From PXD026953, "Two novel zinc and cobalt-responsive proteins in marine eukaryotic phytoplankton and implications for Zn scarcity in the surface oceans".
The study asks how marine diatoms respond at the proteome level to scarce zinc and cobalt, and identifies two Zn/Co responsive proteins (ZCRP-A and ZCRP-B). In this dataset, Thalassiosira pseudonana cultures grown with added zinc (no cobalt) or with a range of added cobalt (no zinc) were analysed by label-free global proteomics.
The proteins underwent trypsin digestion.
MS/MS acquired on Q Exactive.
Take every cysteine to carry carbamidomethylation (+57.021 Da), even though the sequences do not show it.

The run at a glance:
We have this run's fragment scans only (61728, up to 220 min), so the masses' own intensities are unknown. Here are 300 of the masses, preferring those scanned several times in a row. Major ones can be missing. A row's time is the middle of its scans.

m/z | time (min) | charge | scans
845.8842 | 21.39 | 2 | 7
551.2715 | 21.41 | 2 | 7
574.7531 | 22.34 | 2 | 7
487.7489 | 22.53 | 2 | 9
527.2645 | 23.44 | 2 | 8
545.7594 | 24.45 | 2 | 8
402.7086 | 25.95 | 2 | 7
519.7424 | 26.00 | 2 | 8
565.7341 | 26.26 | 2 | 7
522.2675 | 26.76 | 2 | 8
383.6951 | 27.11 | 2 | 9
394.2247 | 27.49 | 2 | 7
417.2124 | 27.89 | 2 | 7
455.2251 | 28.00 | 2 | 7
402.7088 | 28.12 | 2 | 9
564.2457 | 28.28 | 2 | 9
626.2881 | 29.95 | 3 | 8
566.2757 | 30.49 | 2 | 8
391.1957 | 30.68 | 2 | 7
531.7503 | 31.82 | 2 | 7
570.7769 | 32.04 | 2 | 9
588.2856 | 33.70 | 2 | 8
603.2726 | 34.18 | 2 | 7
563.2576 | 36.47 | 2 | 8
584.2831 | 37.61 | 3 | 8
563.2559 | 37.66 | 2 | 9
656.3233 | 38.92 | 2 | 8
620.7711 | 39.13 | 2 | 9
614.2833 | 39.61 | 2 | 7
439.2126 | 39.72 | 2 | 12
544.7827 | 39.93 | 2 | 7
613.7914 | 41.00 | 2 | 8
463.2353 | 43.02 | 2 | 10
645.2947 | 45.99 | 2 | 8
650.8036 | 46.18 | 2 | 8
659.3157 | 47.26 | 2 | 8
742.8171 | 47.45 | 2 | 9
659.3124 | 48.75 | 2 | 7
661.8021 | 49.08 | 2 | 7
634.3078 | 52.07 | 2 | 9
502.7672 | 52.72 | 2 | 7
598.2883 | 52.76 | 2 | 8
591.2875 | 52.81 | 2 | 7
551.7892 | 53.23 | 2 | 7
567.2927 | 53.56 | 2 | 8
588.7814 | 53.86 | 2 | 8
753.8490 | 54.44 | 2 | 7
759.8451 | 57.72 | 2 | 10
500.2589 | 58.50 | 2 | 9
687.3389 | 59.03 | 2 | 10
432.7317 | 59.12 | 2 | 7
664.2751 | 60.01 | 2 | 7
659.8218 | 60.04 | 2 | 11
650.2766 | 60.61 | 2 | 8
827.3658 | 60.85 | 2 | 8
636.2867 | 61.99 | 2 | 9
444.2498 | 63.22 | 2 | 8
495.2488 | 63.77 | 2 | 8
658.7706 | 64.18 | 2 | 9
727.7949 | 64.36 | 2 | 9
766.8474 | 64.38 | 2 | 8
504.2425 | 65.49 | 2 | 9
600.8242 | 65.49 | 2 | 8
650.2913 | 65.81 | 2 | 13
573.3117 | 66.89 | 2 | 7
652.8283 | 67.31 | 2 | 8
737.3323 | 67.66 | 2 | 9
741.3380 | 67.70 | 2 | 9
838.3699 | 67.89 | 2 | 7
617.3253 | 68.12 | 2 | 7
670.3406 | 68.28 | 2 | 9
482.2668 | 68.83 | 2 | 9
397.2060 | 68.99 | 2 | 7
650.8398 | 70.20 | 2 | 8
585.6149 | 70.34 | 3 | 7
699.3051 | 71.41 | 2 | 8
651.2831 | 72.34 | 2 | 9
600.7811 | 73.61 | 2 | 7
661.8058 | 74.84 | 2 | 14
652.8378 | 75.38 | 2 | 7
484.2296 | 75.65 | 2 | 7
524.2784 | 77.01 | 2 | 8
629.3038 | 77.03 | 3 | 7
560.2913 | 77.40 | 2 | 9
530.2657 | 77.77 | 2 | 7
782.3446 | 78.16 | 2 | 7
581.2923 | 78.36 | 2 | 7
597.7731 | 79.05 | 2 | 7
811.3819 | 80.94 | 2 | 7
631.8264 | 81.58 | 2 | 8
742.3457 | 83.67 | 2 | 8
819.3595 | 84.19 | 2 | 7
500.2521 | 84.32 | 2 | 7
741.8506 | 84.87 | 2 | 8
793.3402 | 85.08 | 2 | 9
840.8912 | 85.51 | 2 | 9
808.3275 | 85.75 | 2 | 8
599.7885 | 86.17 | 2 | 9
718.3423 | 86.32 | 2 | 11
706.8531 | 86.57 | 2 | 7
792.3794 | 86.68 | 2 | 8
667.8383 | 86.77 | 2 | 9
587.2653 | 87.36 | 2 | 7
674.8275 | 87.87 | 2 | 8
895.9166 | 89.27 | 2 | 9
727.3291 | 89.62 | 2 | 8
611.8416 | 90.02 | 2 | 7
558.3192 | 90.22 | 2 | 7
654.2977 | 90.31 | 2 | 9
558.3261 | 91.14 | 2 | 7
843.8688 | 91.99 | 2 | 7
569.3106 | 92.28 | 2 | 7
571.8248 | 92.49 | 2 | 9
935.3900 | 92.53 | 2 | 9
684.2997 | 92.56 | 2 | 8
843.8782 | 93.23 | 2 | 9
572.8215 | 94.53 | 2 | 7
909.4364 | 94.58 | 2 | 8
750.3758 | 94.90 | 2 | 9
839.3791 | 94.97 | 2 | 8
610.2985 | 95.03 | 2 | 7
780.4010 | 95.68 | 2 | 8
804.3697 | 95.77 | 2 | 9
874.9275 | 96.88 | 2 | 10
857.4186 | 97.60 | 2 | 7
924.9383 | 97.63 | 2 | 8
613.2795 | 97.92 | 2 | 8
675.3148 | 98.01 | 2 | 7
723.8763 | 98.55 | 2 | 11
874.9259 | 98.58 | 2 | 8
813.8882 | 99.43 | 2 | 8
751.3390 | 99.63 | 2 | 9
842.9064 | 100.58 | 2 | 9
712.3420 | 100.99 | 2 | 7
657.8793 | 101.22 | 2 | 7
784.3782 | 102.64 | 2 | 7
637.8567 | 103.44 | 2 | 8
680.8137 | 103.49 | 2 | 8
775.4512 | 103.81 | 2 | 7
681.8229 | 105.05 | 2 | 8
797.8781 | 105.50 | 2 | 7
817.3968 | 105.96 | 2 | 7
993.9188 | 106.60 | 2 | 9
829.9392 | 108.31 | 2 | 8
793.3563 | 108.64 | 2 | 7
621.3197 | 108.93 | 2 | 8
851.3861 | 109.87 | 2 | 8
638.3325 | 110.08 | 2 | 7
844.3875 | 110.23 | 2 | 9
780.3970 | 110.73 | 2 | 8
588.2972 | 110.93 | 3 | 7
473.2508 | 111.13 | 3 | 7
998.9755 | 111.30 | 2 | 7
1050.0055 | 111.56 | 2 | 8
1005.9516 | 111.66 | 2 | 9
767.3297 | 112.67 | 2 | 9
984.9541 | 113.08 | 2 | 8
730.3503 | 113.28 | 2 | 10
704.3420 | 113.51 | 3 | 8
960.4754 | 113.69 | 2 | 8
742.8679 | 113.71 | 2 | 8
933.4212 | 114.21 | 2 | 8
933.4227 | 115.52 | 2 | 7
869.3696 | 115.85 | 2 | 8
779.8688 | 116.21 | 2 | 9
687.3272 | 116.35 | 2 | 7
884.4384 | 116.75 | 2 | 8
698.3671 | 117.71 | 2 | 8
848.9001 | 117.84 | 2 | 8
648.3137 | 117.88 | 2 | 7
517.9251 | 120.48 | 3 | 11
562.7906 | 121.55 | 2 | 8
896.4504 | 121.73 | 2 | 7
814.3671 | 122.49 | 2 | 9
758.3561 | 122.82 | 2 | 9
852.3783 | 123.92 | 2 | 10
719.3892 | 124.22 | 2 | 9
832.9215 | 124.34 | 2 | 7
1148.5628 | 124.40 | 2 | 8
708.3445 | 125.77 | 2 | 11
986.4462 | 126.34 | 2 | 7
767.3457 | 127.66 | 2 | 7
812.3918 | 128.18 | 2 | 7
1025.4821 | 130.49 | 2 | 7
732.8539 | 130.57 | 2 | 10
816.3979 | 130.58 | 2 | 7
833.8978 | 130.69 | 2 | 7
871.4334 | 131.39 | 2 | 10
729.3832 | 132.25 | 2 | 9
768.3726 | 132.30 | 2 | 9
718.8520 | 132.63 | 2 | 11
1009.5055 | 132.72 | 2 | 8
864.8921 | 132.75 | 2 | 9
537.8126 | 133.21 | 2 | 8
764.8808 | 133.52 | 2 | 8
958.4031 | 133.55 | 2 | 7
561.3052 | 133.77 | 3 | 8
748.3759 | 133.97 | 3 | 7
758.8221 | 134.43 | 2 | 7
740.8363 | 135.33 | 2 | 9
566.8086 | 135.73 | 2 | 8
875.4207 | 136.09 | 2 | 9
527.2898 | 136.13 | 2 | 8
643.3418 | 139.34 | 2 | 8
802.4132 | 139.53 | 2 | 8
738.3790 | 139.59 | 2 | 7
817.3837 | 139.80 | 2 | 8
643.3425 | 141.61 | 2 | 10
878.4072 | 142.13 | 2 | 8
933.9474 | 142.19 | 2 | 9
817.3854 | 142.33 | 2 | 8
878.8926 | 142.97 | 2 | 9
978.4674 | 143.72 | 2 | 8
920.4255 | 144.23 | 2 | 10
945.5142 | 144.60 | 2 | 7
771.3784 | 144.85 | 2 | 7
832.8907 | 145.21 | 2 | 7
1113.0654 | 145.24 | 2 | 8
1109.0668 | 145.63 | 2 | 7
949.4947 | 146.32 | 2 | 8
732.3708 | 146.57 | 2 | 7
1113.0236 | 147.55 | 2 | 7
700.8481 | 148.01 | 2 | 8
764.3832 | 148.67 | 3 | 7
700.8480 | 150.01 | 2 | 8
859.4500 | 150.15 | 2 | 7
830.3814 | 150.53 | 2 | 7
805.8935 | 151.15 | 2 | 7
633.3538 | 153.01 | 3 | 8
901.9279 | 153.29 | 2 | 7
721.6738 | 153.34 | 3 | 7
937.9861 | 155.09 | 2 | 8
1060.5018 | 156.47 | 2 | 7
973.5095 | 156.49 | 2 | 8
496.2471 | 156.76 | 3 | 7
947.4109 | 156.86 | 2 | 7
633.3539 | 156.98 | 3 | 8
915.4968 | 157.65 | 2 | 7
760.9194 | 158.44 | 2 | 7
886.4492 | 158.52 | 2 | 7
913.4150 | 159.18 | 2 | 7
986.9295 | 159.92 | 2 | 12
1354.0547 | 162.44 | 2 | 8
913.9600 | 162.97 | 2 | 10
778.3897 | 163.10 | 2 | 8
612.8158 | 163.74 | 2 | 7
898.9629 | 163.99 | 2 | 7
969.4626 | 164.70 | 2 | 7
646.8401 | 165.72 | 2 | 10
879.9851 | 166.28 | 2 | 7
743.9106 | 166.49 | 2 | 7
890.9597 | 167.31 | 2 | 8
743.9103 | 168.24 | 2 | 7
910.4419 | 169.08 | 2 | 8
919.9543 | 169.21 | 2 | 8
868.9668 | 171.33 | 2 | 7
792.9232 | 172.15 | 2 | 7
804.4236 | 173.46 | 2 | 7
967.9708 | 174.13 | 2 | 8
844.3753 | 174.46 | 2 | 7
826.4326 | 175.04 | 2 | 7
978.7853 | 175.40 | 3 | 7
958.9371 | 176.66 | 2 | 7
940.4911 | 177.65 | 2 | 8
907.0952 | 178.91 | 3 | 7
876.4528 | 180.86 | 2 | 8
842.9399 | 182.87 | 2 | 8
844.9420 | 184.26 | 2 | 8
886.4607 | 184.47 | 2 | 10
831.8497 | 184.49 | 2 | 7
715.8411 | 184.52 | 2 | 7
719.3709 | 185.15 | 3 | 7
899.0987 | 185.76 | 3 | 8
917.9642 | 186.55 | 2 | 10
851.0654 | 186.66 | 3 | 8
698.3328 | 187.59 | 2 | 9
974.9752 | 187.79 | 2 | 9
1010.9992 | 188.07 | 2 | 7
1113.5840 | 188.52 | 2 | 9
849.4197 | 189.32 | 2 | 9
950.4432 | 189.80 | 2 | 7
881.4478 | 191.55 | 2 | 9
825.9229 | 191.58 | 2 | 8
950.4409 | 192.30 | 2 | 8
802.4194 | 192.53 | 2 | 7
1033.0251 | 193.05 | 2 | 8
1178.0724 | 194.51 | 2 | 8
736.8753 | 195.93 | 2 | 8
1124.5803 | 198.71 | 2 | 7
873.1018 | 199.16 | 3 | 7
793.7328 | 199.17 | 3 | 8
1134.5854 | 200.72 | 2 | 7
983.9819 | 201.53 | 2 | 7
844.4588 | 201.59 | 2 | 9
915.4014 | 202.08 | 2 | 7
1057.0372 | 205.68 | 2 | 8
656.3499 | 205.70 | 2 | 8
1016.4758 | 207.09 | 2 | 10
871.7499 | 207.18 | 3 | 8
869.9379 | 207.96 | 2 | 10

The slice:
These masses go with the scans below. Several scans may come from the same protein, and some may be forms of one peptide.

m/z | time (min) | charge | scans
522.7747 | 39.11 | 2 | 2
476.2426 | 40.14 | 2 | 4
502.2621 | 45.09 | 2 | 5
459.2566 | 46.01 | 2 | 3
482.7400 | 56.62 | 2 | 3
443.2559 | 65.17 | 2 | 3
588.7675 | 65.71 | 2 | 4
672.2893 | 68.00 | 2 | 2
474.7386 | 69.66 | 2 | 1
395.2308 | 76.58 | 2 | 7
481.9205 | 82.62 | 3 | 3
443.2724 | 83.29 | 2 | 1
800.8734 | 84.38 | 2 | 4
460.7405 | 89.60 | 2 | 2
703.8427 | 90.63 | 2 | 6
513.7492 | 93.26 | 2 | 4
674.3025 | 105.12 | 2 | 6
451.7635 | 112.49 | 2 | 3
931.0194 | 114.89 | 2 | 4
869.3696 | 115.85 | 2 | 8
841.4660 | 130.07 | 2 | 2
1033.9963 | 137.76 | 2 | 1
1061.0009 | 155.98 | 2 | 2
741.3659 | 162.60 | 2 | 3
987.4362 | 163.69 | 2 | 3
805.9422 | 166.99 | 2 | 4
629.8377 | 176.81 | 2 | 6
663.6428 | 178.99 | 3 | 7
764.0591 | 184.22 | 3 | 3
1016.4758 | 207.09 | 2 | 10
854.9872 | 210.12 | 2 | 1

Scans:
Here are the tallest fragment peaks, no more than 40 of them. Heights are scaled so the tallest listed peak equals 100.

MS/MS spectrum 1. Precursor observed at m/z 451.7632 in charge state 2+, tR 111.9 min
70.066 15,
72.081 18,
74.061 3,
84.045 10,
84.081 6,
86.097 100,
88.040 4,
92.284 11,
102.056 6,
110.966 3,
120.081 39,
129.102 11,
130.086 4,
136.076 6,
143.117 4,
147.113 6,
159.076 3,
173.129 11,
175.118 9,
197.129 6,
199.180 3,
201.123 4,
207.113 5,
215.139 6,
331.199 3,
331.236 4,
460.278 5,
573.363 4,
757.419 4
Labelled peaks: no ion series assigned
Putative IDs: none found

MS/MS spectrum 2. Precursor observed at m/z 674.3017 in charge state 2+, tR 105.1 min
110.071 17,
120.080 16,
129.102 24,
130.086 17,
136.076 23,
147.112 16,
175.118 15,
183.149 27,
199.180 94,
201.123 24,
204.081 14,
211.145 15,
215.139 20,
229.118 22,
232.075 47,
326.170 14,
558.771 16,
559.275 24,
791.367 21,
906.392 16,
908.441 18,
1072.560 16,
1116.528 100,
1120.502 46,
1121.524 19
Labelled peaks: 175.118: y1, 791.367: y6, 906.392: y7, 1116.528: y9, 558.771: y9²⁺, 232.075: b2, 204.081: a2, 326.170: int PLD
Putative IDs:
1) ACPLDWTAEER	90%
From: FAD-binding PCMH-type domain-containing protein (THAPSDRAFT_bd1810, B8LE89, Thalassiosira pseudonana)

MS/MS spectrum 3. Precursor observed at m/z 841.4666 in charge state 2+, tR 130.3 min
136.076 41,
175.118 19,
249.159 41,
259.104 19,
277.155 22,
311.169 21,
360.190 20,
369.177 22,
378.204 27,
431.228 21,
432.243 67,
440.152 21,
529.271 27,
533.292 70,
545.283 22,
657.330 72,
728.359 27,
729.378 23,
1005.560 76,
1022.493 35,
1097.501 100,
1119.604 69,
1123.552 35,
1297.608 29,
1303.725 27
Labelled peaks: 432.243: y4, 533.292: y5, 1005.560: y9, 1119.604: y10, 1303.725: y12, 277.155: b2, 378.204: b3, 360.190: b3-H2O, 431.228: b4-H2O, 249.159: a2, 311.169: int NPV, 136.076: immonium Y
Putative IDs:
1) LYTAINPVYITPTSK via the M+1 peak	90%
From: 2-isopropylmalate synthase (THAPSDRAFT_20928, B8BRI7, Thalassiosira pseudonana)

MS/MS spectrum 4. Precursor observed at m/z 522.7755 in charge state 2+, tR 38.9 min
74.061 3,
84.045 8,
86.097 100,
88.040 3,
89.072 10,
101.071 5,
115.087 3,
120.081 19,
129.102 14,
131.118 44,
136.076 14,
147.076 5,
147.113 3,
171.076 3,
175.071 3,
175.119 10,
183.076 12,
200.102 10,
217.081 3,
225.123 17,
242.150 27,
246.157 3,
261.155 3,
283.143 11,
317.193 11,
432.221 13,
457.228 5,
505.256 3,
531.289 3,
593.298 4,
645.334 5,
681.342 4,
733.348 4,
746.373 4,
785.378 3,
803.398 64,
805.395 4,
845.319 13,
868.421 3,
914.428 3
Labelled peaks: 175.119: y1, 246.157: y2, 317.193: y3, 432.221: y4, 531.289: y5, 645.334: y6, 746.373: y7, 803.398: y8, 242.150: b2, 785.378: y8-H2O, 914.428: y9-NH3, 457.228: y9-H2O²⁺, 225.123: b2-NH3, 74.061: immonium T, 84.045: immonium Q-NH3, 86.097: immonium L/I, 88.040: immonium D, 101.071: immonium Q
Putative IDs:
1) LQGTNVDAAR	99%
From: Succinate--CoA ligase [ADP-forming] subunit beta, mitochondrial (SCS1, B8BS06, Thalassiosira pseudonana)

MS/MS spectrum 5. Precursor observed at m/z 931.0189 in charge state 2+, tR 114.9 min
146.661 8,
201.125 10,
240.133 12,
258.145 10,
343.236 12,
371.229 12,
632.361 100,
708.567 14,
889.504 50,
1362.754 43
Labelled peaks: 632.361: y6, 889.504: y9, 1362.754: y14, 201.125: b2, 258.145: b3, 371.229: b4, 240.133: b3-H2O, 343.236: a4
Putative IDs:
1) VTGLQTTTGISGIPTSTVK	90%
From: 2-isopropylmalate synthase (THAPSDRAFT_20928, B8BRI7, Thalassiosira pseudonana)

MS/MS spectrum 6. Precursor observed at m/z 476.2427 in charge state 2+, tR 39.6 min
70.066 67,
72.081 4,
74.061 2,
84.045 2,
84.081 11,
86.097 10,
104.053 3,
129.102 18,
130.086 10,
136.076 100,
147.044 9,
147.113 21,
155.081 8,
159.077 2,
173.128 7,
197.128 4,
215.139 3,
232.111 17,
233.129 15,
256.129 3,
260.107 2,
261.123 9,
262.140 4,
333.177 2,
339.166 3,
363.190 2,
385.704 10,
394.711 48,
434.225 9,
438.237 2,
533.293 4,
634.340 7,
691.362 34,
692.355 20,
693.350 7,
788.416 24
Labelled peaks: 147.113: y1, 262.140: y2, 333.177: y3, 434.225: y4, 533.293: y5, 634.340: y6, 691.362: y7, 788.416: y8, 394.711: y8²⁺, 261.123: b2, 129.102: y1-H2O, 130.086: y1-NH3, 385.704: y8-H2O²⁺, 233.129: a2, 155.081: int PG, 159.077: int GT, 256.129: int PGT, 70.066: immonium P, 72.081: immonium V, 74.061: immonium T, 84.081: immonium K-NH3, 136.076: immonium Y
Putative IDs:
1) YPGTVTADK	99%
From: Glyceraldehyde-3-phosphate dehydrogenase (GAPD4, B8C303, Thalassiosira pseudonana)

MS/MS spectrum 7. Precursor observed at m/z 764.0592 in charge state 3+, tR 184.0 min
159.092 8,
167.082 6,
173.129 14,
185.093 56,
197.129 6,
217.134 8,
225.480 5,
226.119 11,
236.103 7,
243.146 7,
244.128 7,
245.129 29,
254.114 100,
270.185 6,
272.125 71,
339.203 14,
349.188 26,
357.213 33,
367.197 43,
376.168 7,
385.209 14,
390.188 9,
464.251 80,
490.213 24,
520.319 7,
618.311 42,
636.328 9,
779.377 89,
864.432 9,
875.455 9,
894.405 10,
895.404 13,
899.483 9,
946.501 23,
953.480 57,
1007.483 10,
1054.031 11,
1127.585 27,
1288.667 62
Labelled peaks: 367.197: y3, 464.251: y4, 779.377: y7, 390.188: y7²⁺, 894.405: y8, 1007.483: y9, 1288.667: y12, 953.480: y17²⁺, 185.093: b2, 272.125: b3, 385.209: b4, 349.188: y3-H2O, 636.328: y12-NH3²⁺, 167.082: b2-H2O, 254.114: b3-H2O, 244.128: a3, 357.213: a4, 217.134: int PF-CO, 243.146: int NK, 245.129: int PF, 376.168: int PFM, 490.213: int PFMN, 618.311: int PFMNK
Putative IDs:
1) SPSLPFMNKPALLDPSMPGYK	90%
From: Fucoxanthin chl a/c light-harvesting protein (Lhcr7, B8BYV4, Thalassiosira pseudonana)

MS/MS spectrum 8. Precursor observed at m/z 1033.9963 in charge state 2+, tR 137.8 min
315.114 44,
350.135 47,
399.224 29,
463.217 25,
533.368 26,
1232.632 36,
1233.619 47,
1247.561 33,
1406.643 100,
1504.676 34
Labelled peaks: 1247.561: y11, 1504.676: y14, 350.135: b3, 463.217: b4, 399.224: int DALV
Putative IDs:
1) YDALVVGTPTWNTGADTER via the M+1 peak	60%
From: Flavodoxin-like domain-containing protein (THAPSDRAFT_28635, B8C5W0, Thalassiosira pseudonana), if the peptide is right

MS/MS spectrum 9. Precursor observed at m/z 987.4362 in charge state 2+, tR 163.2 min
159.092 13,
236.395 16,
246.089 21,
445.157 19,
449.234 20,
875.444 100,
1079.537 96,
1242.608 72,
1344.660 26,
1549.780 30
Labelled peaks: 449.234: y4, 875.444: y8, 1079.537: y10, 1242.608: y11, 445.157: b4, 159.092: immonium W
Putative IDs:
1) VDDDWTYGFPELSSSQK	90%
From: N-acetyl-gamma-glutamyl-phosphate reductase, urea cycle (AGPR, B8BUF7, Thalassiosira pseudonana)

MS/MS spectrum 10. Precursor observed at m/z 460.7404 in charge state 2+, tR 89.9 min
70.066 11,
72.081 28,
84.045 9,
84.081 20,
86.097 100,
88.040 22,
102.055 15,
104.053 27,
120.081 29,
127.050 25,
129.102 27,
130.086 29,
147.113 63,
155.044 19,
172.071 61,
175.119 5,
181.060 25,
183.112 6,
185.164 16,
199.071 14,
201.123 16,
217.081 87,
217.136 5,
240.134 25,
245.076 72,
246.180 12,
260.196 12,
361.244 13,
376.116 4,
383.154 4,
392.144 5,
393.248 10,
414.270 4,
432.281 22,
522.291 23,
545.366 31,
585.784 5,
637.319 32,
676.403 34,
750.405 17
Labelled peaks: 147.113: y1, 260.196: y2, 361.244: y3, 432.281: y4, 545.366: y5, 676.403: y6, 245.076: b2, 376.116: b3, 129.102: y1-H2O, 130.086: y1-NH3, 414.270: y4-H2O, 88.040: a1, 217.081: a2, 84.045: immonium E-H2O, 84.081: immonium K-NH3, 86.097: immonium L/I, 102.055: immonium E, 104.053: immonium M
Putative IDs:
1) DEMLATLK	99%
From: Glyceraldehyde-3-phosphate dehydrogenase (GAPD4, B8C303, Thalassiosira pseudonana)
Another precursor seems to contribute: GNLDEFVK (2+, m/z 461.24): 172.071: b2, 246.180: y2, 393.248: y3, 522.291: y4, 637.319: y5, 750.405: y6

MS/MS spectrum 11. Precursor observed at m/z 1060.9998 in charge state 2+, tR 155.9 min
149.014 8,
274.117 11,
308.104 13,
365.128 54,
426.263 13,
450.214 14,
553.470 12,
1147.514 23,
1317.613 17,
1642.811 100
Labelled peaks: 1147.514: y9, 1317.613: y11, 1642.811: y14, 308.104: b2, 365.128: b3
Putative IDs:
1) FCGLPLDAVNQEELTEER via the M+1 peak	90%
From: Flavodoxin-like domain-containing protein (THAPSDRAFT_28635, B8C5W0, Thalassiosira pseudonana)

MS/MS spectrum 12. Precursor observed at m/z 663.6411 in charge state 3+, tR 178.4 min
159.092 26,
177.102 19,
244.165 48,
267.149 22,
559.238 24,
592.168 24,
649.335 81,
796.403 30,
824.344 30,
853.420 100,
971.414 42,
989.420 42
Labelled peaks: 244.165: y2, 649.335: y6, 796.403: y7, 853.420: y8, 559.238: b5, 989.420: b9, 824.344: b8-H2O, 971.414: b9-H2O
Putative IDs:
1) ESGEREPGFFGFGSNFPK	90%
From: Fucoxanthin chl a/c light-harvesting protein (Lhcr7, B8BYV4, Thalassiosira pseudonana)

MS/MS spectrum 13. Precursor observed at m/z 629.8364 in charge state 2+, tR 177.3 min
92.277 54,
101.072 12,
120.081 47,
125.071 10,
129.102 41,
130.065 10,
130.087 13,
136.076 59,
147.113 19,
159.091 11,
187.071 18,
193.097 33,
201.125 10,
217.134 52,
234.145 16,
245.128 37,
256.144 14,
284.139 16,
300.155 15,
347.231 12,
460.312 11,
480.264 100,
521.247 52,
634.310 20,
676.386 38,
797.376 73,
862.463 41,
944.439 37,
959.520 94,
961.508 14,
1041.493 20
Labelled peaks: 147.113: y1, 234.145: y2, 347.231: y3, 460.312: y4, 676.386: y6, 862.463: y7, 959.520: y8, 480.264: y8²⁺, 187.071: b2, 300.155: b3, 129.102: y1-H2O, 130.087: y1-NH3, 159.091: immonium W
Putative IDs:
1) ADLPWTDLISK	99%
From: FAD-binding PCMH-type domain-containing protein (THAPSDRAFT_bd1810, B8LE89, Thalassiosira pseudonana)

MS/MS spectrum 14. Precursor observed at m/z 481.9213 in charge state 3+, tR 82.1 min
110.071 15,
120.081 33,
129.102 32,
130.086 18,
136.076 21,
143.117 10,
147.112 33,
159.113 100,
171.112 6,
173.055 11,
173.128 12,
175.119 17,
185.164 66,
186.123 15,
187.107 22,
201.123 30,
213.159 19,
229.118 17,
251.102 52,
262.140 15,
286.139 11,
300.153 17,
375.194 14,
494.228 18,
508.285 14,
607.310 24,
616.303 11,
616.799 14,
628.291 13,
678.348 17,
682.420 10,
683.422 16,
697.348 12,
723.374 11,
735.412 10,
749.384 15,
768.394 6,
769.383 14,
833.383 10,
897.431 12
Labelled peaks: 147.112: y1, 262.140: y2, 833.383: y7, 616.303: y11²⁺, 213.159: b2, 129.102: y1-H2O, 130.086: y1-NH3, 769.383: y7-CH4SO, 185.164: a2, 300.153: int DLA, 110.071: immonium H, 616.799: y11²⁺ iso1
Putative IDs:
1) LVDLAVHM(ox)STVDK	90%
From: Glyceraldehyde-3-phosphate dehydrogenase (GAPD4, B8C303, Thalassiosira pseudonana)

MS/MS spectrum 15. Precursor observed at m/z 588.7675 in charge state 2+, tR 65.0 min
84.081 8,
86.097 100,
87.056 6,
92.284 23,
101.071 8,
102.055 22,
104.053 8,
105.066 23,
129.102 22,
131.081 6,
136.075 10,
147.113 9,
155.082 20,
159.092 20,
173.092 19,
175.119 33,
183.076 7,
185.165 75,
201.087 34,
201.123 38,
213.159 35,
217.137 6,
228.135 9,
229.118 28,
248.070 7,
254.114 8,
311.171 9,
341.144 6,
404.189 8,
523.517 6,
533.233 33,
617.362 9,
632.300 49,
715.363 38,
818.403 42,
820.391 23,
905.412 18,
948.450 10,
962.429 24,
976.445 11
Labelled peaks: 175.119: y1, 404.189: y3, 533.233: y4, 632.300: y5, 905.412: y7, 976.445: y8, 201.087: b2, 183.076: b2-H2O, 254.114: b3-H2O, 341.144: b4-H2O, 102.055: a1, 173.092: a2, 87.056: immonium N, 159.092: immonium W
Putative IDs:
1) EAASWVENDR	99%
From: N-acetyl-gamma-glutamyl-phosphate reductase, urea cycle (AGPR, B8BUF7, Thalassiosira pseudonana)

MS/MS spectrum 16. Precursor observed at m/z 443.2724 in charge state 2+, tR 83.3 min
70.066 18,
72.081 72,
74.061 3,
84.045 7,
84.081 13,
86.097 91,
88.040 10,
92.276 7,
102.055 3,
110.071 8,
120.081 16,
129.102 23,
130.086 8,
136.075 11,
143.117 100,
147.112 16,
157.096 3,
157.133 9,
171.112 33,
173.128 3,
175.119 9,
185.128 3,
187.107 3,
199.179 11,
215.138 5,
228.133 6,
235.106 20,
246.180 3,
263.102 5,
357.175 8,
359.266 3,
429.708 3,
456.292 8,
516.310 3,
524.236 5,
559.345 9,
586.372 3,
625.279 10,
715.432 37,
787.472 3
Labelled peaks: 147.112: y1, 246.180: y2, 359.266: y3, 559.345: y5, 715.432: y7, 171.112: b2, 228.133: b3, 129.102: y1-H2O, 130.086: y1-NH3, 143.117: a2, 157.096: int VG, 357.175: int GVAE, 72.081: immonium V, 84.045: immonium E-H2O, 84.081: immonium K-NH3, 86.097: immonium L/I, 102.055: immonium E
Putative IDs:
1) AVGVAEIVK	99%
From: Succinate--CoA ligase [ADP-forming] subunit beta, mitochondrial (SCS1, B8BS06, Thalassiosira pseudonana)

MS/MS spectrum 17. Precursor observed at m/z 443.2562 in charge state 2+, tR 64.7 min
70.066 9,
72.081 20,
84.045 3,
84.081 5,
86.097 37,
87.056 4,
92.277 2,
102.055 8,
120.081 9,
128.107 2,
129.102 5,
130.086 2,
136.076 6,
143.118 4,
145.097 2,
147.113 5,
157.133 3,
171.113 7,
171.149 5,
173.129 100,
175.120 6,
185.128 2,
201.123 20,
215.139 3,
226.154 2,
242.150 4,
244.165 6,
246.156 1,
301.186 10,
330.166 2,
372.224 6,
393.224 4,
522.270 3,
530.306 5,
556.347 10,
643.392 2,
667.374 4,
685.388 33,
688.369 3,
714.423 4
Labelled peaks: 147.113: y1, 244.165: y2, 301.186: y3, 372.224: y4, 556.347: y6, 685.388: y7, 201.123: b2, 330.166: b3, 129.102: y1-H2O, 130.086: y1-NH3, 226.154: y2-H2O, 667.374: y7-H2O, 173.129: a2, 157.133: int LA-CO, 185.128: int LA, 70.066: immonium P, 84.045: immonium E-H2O, 84.081: immonium K-NH3, 86.097: immonium L/I, 102.055: immonium E
Putative IDs:
1) SIELAAGPK	99%
From: Ascorbate peroxidase (ApxS, B8C590, Thalassiosira pseudonana)

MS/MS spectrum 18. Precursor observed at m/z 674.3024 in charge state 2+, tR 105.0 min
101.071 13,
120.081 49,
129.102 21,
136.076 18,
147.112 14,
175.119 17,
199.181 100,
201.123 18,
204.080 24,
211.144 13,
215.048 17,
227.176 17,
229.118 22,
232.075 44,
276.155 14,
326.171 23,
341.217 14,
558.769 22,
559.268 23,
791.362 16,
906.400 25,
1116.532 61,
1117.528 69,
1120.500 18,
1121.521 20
Same precursor as scan 2 and at about the same time. Shared peaks include that scan's b2, y1, y6, y7, y9 and y9²⁺.
Labelled peaks: 175.119: y1, 791.362: y6, 906.400: y7, 1116.532: y9, 558.769: y9²⁺, 232.075: b2, 204.080: a2, 326.171: int PLD, 559.268: y9²⁺ iso1, 1117.528: y9 iso1
Putative IDs:
1) ACPLDWTAEER	90%
From: FAD-binding PCMH-type domain-containing protein (THAPSDRAFT_bd1810, B8LE89, Thalassiosira pseudonana)

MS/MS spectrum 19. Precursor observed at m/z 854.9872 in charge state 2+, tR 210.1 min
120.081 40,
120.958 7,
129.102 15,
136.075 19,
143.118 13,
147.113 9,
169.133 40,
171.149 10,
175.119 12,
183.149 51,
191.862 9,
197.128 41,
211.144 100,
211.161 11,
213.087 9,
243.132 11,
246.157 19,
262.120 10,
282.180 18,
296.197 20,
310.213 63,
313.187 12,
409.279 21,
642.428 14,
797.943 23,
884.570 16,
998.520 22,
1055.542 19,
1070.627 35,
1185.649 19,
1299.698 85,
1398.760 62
Labelled peaks: 175.119: y1, 246.157: y2, 642.428: y6, 884.570: y8, 1070.627: y10, 1185.649: y11, 1299.698: y12, 1398.760: y13, 797.943: y15²⁺, 211.144: b2, 310.213: b3, 409.279: b4, 183.149: a2, 169.133: int PV-CO, 197.128: int PV, 243.132: int EL, 296.197: int PVV, 313.187: int VVN
Putative IDs:
1) LPVVNDADELVALIAR via the M+1 peak	99%
From: Inosine-5'-monophosphate dehydrogenase (THAPSDRAFT_268688, B8BZC2, Thalassiosira pseudonana)

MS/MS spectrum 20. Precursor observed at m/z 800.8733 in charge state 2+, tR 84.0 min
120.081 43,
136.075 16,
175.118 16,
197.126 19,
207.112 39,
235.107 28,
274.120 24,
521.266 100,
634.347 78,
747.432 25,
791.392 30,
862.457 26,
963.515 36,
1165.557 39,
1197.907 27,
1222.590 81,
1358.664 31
Labelled peaks: 175.118: y1, 521.266: y5, 634.347: y6, 747.432: y7, 862.457: y8, 963.515: y9, 1165.557: y11, 1222.590: y12, 235.107: b2, 274.120: b3-H2O, 207.112: a2, 120.081: immonium F
Putative IDs:
1) FSGSGSDTDIITSSAR	99%
From: 2-isopropylmalate synthase (THAPSDRAFT_20928, B8BRI7, Thalassiosira pseudonana)

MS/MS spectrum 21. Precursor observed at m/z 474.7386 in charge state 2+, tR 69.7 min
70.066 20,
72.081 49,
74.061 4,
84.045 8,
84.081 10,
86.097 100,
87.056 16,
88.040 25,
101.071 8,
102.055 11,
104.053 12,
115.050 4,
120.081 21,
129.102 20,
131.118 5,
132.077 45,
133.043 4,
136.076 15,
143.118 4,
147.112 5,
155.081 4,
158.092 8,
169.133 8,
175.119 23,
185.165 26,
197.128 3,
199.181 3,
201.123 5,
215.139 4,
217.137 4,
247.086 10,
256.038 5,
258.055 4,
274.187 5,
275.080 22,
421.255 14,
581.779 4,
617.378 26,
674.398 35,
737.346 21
Labelled peaks: 175.119: y1, 274.187: y2, 421.255: y3, 617.378: y5, 674.398: y6, 275.080: b2, 158.092: y1-NH3, 258.055: b2-NH3, 87.056: a1, 247.086: a2, 155.081: int GP, 169.133: int PV-CO, 197.128: int PV, 70.066: immonium P, 72.081: immonium V, 120.081: immonium F, 133.043: immonium C(cam)
Putative IDs:
1) NCGPVFVR	99%
From: Ascorbate peroxidase (ApxS, B8C590, Thalassiosira pseudonana)

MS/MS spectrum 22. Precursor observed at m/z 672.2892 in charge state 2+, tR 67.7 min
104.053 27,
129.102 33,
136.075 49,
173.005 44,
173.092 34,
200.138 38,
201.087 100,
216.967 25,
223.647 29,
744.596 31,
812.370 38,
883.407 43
Labelled peaks: 812.370: y6, 883.407: y7, 201.087: b2, 173.092: a2, 104.053: immonium M, 136.075: immonium Y
Putative IDs:
1) AEMEAYSQQMR	90%
From: AAA+ ATPase domain-containing protein (THAPSDRAFT_21258, B8BU90, Thalassiosira pseudonana)

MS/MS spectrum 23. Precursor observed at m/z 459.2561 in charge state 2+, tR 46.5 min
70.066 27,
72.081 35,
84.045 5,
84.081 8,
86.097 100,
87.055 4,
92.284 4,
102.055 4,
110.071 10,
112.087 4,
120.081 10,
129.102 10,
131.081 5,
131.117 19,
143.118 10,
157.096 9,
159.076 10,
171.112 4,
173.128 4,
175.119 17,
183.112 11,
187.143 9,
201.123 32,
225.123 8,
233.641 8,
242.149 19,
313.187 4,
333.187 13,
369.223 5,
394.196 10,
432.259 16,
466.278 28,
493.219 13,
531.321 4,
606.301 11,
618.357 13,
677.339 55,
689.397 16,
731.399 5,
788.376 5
Labelled peaks: 175.119: y1, 333.187: y3, 432.259: y4, 531.321: y5, 618.357: y6, 689.397: y7, 102.055: a1, 201.123: a2, 72.081: immonium V, 84.045: immonium E-H2O, 112.087: immonium R-NH3
Putative IDs:
1) EVASVVGTR	99%
From: Urease (URE, B8LCG0, Thalassiosira pseudonana)

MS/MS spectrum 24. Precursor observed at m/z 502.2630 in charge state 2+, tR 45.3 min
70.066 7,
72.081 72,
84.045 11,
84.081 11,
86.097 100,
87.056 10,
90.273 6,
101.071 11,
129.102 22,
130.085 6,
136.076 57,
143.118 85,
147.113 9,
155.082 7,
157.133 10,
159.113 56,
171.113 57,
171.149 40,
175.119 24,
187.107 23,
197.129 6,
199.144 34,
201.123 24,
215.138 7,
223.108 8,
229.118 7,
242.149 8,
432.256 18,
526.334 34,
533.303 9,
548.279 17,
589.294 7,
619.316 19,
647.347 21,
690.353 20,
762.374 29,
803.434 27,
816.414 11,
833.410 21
Labelled peaks: 175.119: y1, 432.256: y4, 533.303: y5, 647.347: y6, 762.374: y7, 833.410: y8, 171.113: b2, 242.149: b3, 143.118: a2, 159.113: int SV-CO, 187.107: int SV, 72.081: immonium V, 86.097: immonium L/I, 87.056: immonium N
Putative IDs:
1) GLADNTSVAR	99%
From: Probable threonine--tRNA ligase, cytoplasmic (THAPSDRAFT_22770, B8C316, Thalassiosira pseudonana)

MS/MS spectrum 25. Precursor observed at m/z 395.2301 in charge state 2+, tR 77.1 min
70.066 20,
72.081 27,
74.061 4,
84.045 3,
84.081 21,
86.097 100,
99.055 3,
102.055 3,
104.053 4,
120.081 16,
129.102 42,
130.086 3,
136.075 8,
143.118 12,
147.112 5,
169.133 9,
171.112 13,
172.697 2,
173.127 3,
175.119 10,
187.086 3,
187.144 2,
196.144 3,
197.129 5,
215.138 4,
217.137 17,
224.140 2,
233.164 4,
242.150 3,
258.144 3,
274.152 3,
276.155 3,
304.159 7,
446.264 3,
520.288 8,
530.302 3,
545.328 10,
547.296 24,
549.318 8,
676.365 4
Labelled peaks: no ion series assigned
Putative IDs: not identified

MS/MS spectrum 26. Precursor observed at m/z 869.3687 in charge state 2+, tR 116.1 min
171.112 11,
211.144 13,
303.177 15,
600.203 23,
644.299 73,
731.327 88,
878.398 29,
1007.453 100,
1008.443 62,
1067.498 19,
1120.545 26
Labelled peaks: 303.177: y3, 644.299: y6, 731.327: y7, 878.398: y8, 1007.453: y9, 1120.545: y10, 171.112: b2, 600.203: b6-H2O
Putative IDs:
1) GLGCDDIEFSPEDAGR	90%
From: 2-isopropylmalate synthase (THAPSDRAFT_20928, B8BRI7, Thalassiosira pseudonana)

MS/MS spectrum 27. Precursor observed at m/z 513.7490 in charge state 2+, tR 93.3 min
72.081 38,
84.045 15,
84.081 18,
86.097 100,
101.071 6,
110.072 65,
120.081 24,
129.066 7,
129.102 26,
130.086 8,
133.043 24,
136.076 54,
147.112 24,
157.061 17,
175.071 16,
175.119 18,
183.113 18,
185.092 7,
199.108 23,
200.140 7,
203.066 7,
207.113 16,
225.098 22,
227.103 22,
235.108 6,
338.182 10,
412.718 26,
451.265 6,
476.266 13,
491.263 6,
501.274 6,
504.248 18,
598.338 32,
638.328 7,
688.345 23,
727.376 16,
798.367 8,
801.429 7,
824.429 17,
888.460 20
Labelled peaks: 175.119: y1, 338.182: y2, 451.265: y3, 598.338: y4, 727.376: y5, 824.429: y6, 412.718: y6²⁺, 203.066: b2, 175.071: a2, 199.108: int PE-CO, 227.103: int PE, 84.045: immonium E-H2O, 86.097: immonium L/I, 120.081: immonium F, 136.076: immonium Y
Putative IDs:
1) SDPEFLYR	99%
From: 2-isopropylmalate synthase (THAPSDRAFT_20928, B8BRI7, Thalassiosira pseudonana)

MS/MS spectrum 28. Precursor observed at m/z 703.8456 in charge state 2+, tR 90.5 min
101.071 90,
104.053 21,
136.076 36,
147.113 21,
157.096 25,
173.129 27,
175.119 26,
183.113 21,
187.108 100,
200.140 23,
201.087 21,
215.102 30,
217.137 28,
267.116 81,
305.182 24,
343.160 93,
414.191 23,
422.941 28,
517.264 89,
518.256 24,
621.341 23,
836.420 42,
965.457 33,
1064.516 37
Labelled peaks: 147.113: y1, 305.182: y3, 517.264: y5, 836.420: y8, 965.457: y9, 1064.516: y10, 215.102: b2, 343.160: b3, 187.108: a2, 201.087: int EA, 101.071: immonium Q
Putative IDs:
1) DVQVEATFPDGTK	99%
From: Urease (URE, B8LCG0, Thalassiosira pseudonana)

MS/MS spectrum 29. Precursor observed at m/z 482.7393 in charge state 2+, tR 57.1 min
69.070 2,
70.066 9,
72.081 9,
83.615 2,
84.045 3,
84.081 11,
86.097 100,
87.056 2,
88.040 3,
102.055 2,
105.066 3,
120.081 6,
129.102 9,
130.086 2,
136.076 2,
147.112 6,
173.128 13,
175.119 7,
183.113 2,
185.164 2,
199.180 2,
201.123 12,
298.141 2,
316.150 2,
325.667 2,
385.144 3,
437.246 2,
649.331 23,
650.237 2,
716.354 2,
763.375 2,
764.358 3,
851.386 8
Labelled peaks: 175.119: y1, 437.246: y3, 649.331: y5, 764.358: y6, 851.386: y7, 201.123: b2, 316.150: b3, 183.113: b2-H2O, 298.141: b3-H2O, 173.128: a2, 70.066: immonium P, 72.081: immonium V, 86.097: immonium L/I, 88.040: immonium D, 136.076: immonium Y
Putative IDs:
1) ISDPDYVR	99%
From: 2-isopropylmalate synthase (THAPSDRAFT_20928, B8BRI7, Thalassiosira pseudonana)

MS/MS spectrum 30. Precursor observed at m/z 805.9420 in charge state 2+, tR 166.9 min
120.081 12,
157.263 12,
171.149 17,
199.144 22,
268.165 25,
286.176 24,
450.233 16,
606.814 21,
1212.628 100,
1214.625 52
Labelled peaks: 1212.628: y10, 606.814: y10²⁺, 199.144: b2, 286.176: b3, 268.165: b3-H2O, 171.149: a2
Putative IDs:
1) VVSLPDELNDIQLR	60%
From: Alkaline phosphatase (THAPSDRAFT_260835, B8BQ67, Thalassiosira pseudonana), if the peptide is right

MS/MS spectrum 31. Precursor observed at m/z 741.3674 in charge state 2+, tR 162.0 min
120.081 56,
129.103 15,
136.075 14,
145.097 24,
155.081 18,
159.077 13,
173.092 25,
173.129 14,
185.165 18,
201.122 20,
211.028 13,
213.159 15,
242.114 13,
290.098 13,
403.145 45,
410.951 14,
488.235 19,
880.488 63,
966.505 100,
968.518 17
Labelled peaks: 966.505: y9, 173.092: b2, 403.145: b4, 129.103: y1-H2O, 155.081: b2-H2O, 145.097: a2, 120.081: immonium F
Putative IDs:
1) ATDDLPLNFGFSGK	60%
From: Urease (URE, B8LCG0, Thalassiosira pseudonana), if the peptide is right

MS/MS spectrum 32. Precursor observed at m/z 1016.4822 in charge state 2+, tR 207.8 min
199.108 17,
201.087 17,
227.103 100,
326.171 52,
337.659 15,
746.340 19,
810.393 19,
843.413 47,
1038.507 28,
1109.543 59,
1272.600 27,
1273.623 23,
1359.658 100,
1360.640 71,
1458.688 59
Labelled peaks: 810.393: y7, 1038.507: y9, 1109.543: y10, 1272.600: y11, 1359.658: y12, 1458.688: y13, 201.087: b2, 199.108: int PE-CO, 227.103: int PE, 326.171: int PEV
Putative IDs:
1) EAFPEVSYADIFQMASAR	90%
From: Ascorbate peroxidase (ApxS, B8C590, Thalassiosira pseudonana)

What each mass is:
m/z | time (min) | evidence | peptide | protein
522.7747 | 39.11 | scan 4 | LQGTNVDAAR | SCS1
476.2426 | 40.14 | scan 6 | YPGTVTADK | GAPD4
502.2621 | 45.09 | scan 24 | GLADNTSVAR | Probable threonine--tRNA ligase, cytoplasmic (B8C316)
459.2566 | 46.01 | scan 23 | EVASVVGTR | URE
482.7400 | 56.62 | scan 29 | ISDPDYVR | 2-isopropylmalate synthase (B8BRI7)
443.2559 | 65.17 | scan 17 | SIELAAGPK | ApxS
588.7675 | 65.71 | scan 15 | EAASWVENDR | AGPR
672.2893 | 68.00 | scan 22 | AEMEAYSQQMR | AAA+ ATPase domain-containing protein (B8BU90)
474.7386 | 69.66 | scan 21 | NCGPVFVR | ApxS
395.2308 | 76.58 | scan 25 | unknown | -
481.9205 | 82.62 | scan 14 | LVDLAVHM(ox)STVDK | GAPD4
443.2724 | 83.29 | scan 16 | AVGVAEIVK | SCS1
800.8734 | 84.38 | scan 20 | FSGSGSDTDIITSSAR | 2-isopropylmalate synthase (B8BRI7)
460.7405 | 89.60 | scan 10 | DEMLATLK | GAPD4
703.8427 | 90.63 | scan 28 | DVQVEATFPDGTK | URE
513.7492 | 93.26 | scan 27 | SDPEFLYR | 2-isopropylmalate synthase (B8BRI7)
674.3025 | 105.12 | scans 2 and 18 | ACPLDWTAEER | FAD-binding PCMH-type domain-containing protein (B8LE89)
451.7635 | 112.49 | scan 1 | unknown | -
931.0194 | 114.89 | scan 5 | VTGLQTTTGISGIPTSTVK | 2-isopropylmalate synthase (B8BRI7)
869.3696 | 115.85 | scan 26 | GLGCDDIEFSPEDAGR | 2-isopropylmalate synthase (B8BRI7)
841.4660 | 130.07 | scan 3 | LYTAINPVYITPTSK via the M+1 peak | 2-isopropylmalate synthase (B8BRI7)
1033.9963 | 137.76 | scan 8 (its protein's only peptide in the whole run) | YDALVVGTPTWNTGADTER via the M+1 peak (uncertain) | Flavodoxin-like domain-containing protein (B8C5W0), if the peptide is right (rests on one peptide)
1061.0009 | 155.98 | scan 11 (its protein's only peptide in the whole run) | FCGLPLDAVNQEELTEER via the M+1 peak | Flavodoxin-like domain-containing protein (B8C5W0) (rests on one peptide)
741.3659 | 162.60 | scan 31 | ATDDLPLNFGFSGK (uncertain) | URE, if the peptide is right
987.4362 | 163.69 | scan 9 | VDDDWTYGFPELSSSQK | AGPR
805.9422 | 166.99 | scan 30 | VVSLPDELNDIQLR (uncertain) | Alkaline phosphatase (B8BQ67), if the peptide is right
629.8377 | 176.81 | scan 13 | ADLPWTDLISK | FAD-binding PCMH-type domain-containing protein (B8LE89)
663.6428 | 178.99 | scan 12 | ESGEREPGFFGFGSNFPK | Lhcr7
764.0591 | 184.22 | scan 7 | SPSLPFMNKPALLDPSMPGYK | Lhcr7
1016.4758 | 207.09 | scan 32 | EAFPEVSYADIFQMASAR | ApxS
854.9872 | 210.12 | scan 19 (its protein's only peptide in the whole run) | LPVVNDADELVALIAR via the M+1 peak | Inosine-5'-monophosphate dehydrogenase (B8BZC2) (rests on one peptide)

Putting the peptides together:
- Scans 2, 13 and 18: 2 peptides of FAD-binding PCMH-type domain-containing protein (THAPSDRAFT_bd1810, B8LE89, Thalassiosira pseudonana). These scans cover residues 34-44 and 643-653 of its 737 residues.
- Scans 3, 5, 20, 26, 27 and 29: 6 peptides of 2-isopropylmalate synthase (THAPSDRAFT_20928, B8BRI7, Thalassiosira pseudonana). These scans cover residues 80-87, 220-243, 355-369, 497-515 and 598-613 of its 658 residues.
- Scans 4 and 16: 2 peptides of Succinate--CoA ligase [ADP-forming] subunit beta, mitochondrial (SCS1, B8BS06, Thalassiosira pseudonana). These scans cover residues 363-372 and 395-403 of its 419 residues.
- Scans 6, 10 and 14: 3 peptides of Glyceraldehyde-3-phosphate dehydrogenase (GAPD4, B8C303, Thalassiosira pseudonana). These scans cover residues 56-64, 264-271 and 332-344 of its 344 residues.
- Scans 7 and 12: 2 peptides of Fucoxanthin chl a/c light-harvesting protein (Lhcr7, B8BYV4, Thalassiosira pseudonana). These scans cover residues 35-55 and 151-168 of its 214 residues.
- Scans 9 and 15: 2 peptides of N-acetyl-gamma-glutamyl-phosphate reductase, urea cycle (AGPR, B8BUF7, Thalassiosira pseudonana). These scans cover residues 104-113 and 125-141 of its 357 residues.
- Scans 17, 21 and 32: 3 peptides of Ascorbate peroxidase (ApxS, B8C590, Thalassiosira pseudonana). These scans cover residues 24-31 and 84-110 of its 297 residues.
- Scans 23 and 28: 2 peptides of Urease (URE, B8LCG0, Thalassiosira pseudonana). These scans cover residues 40-52 and 750-758 of its 807 residues. Scan 31 may belong here too.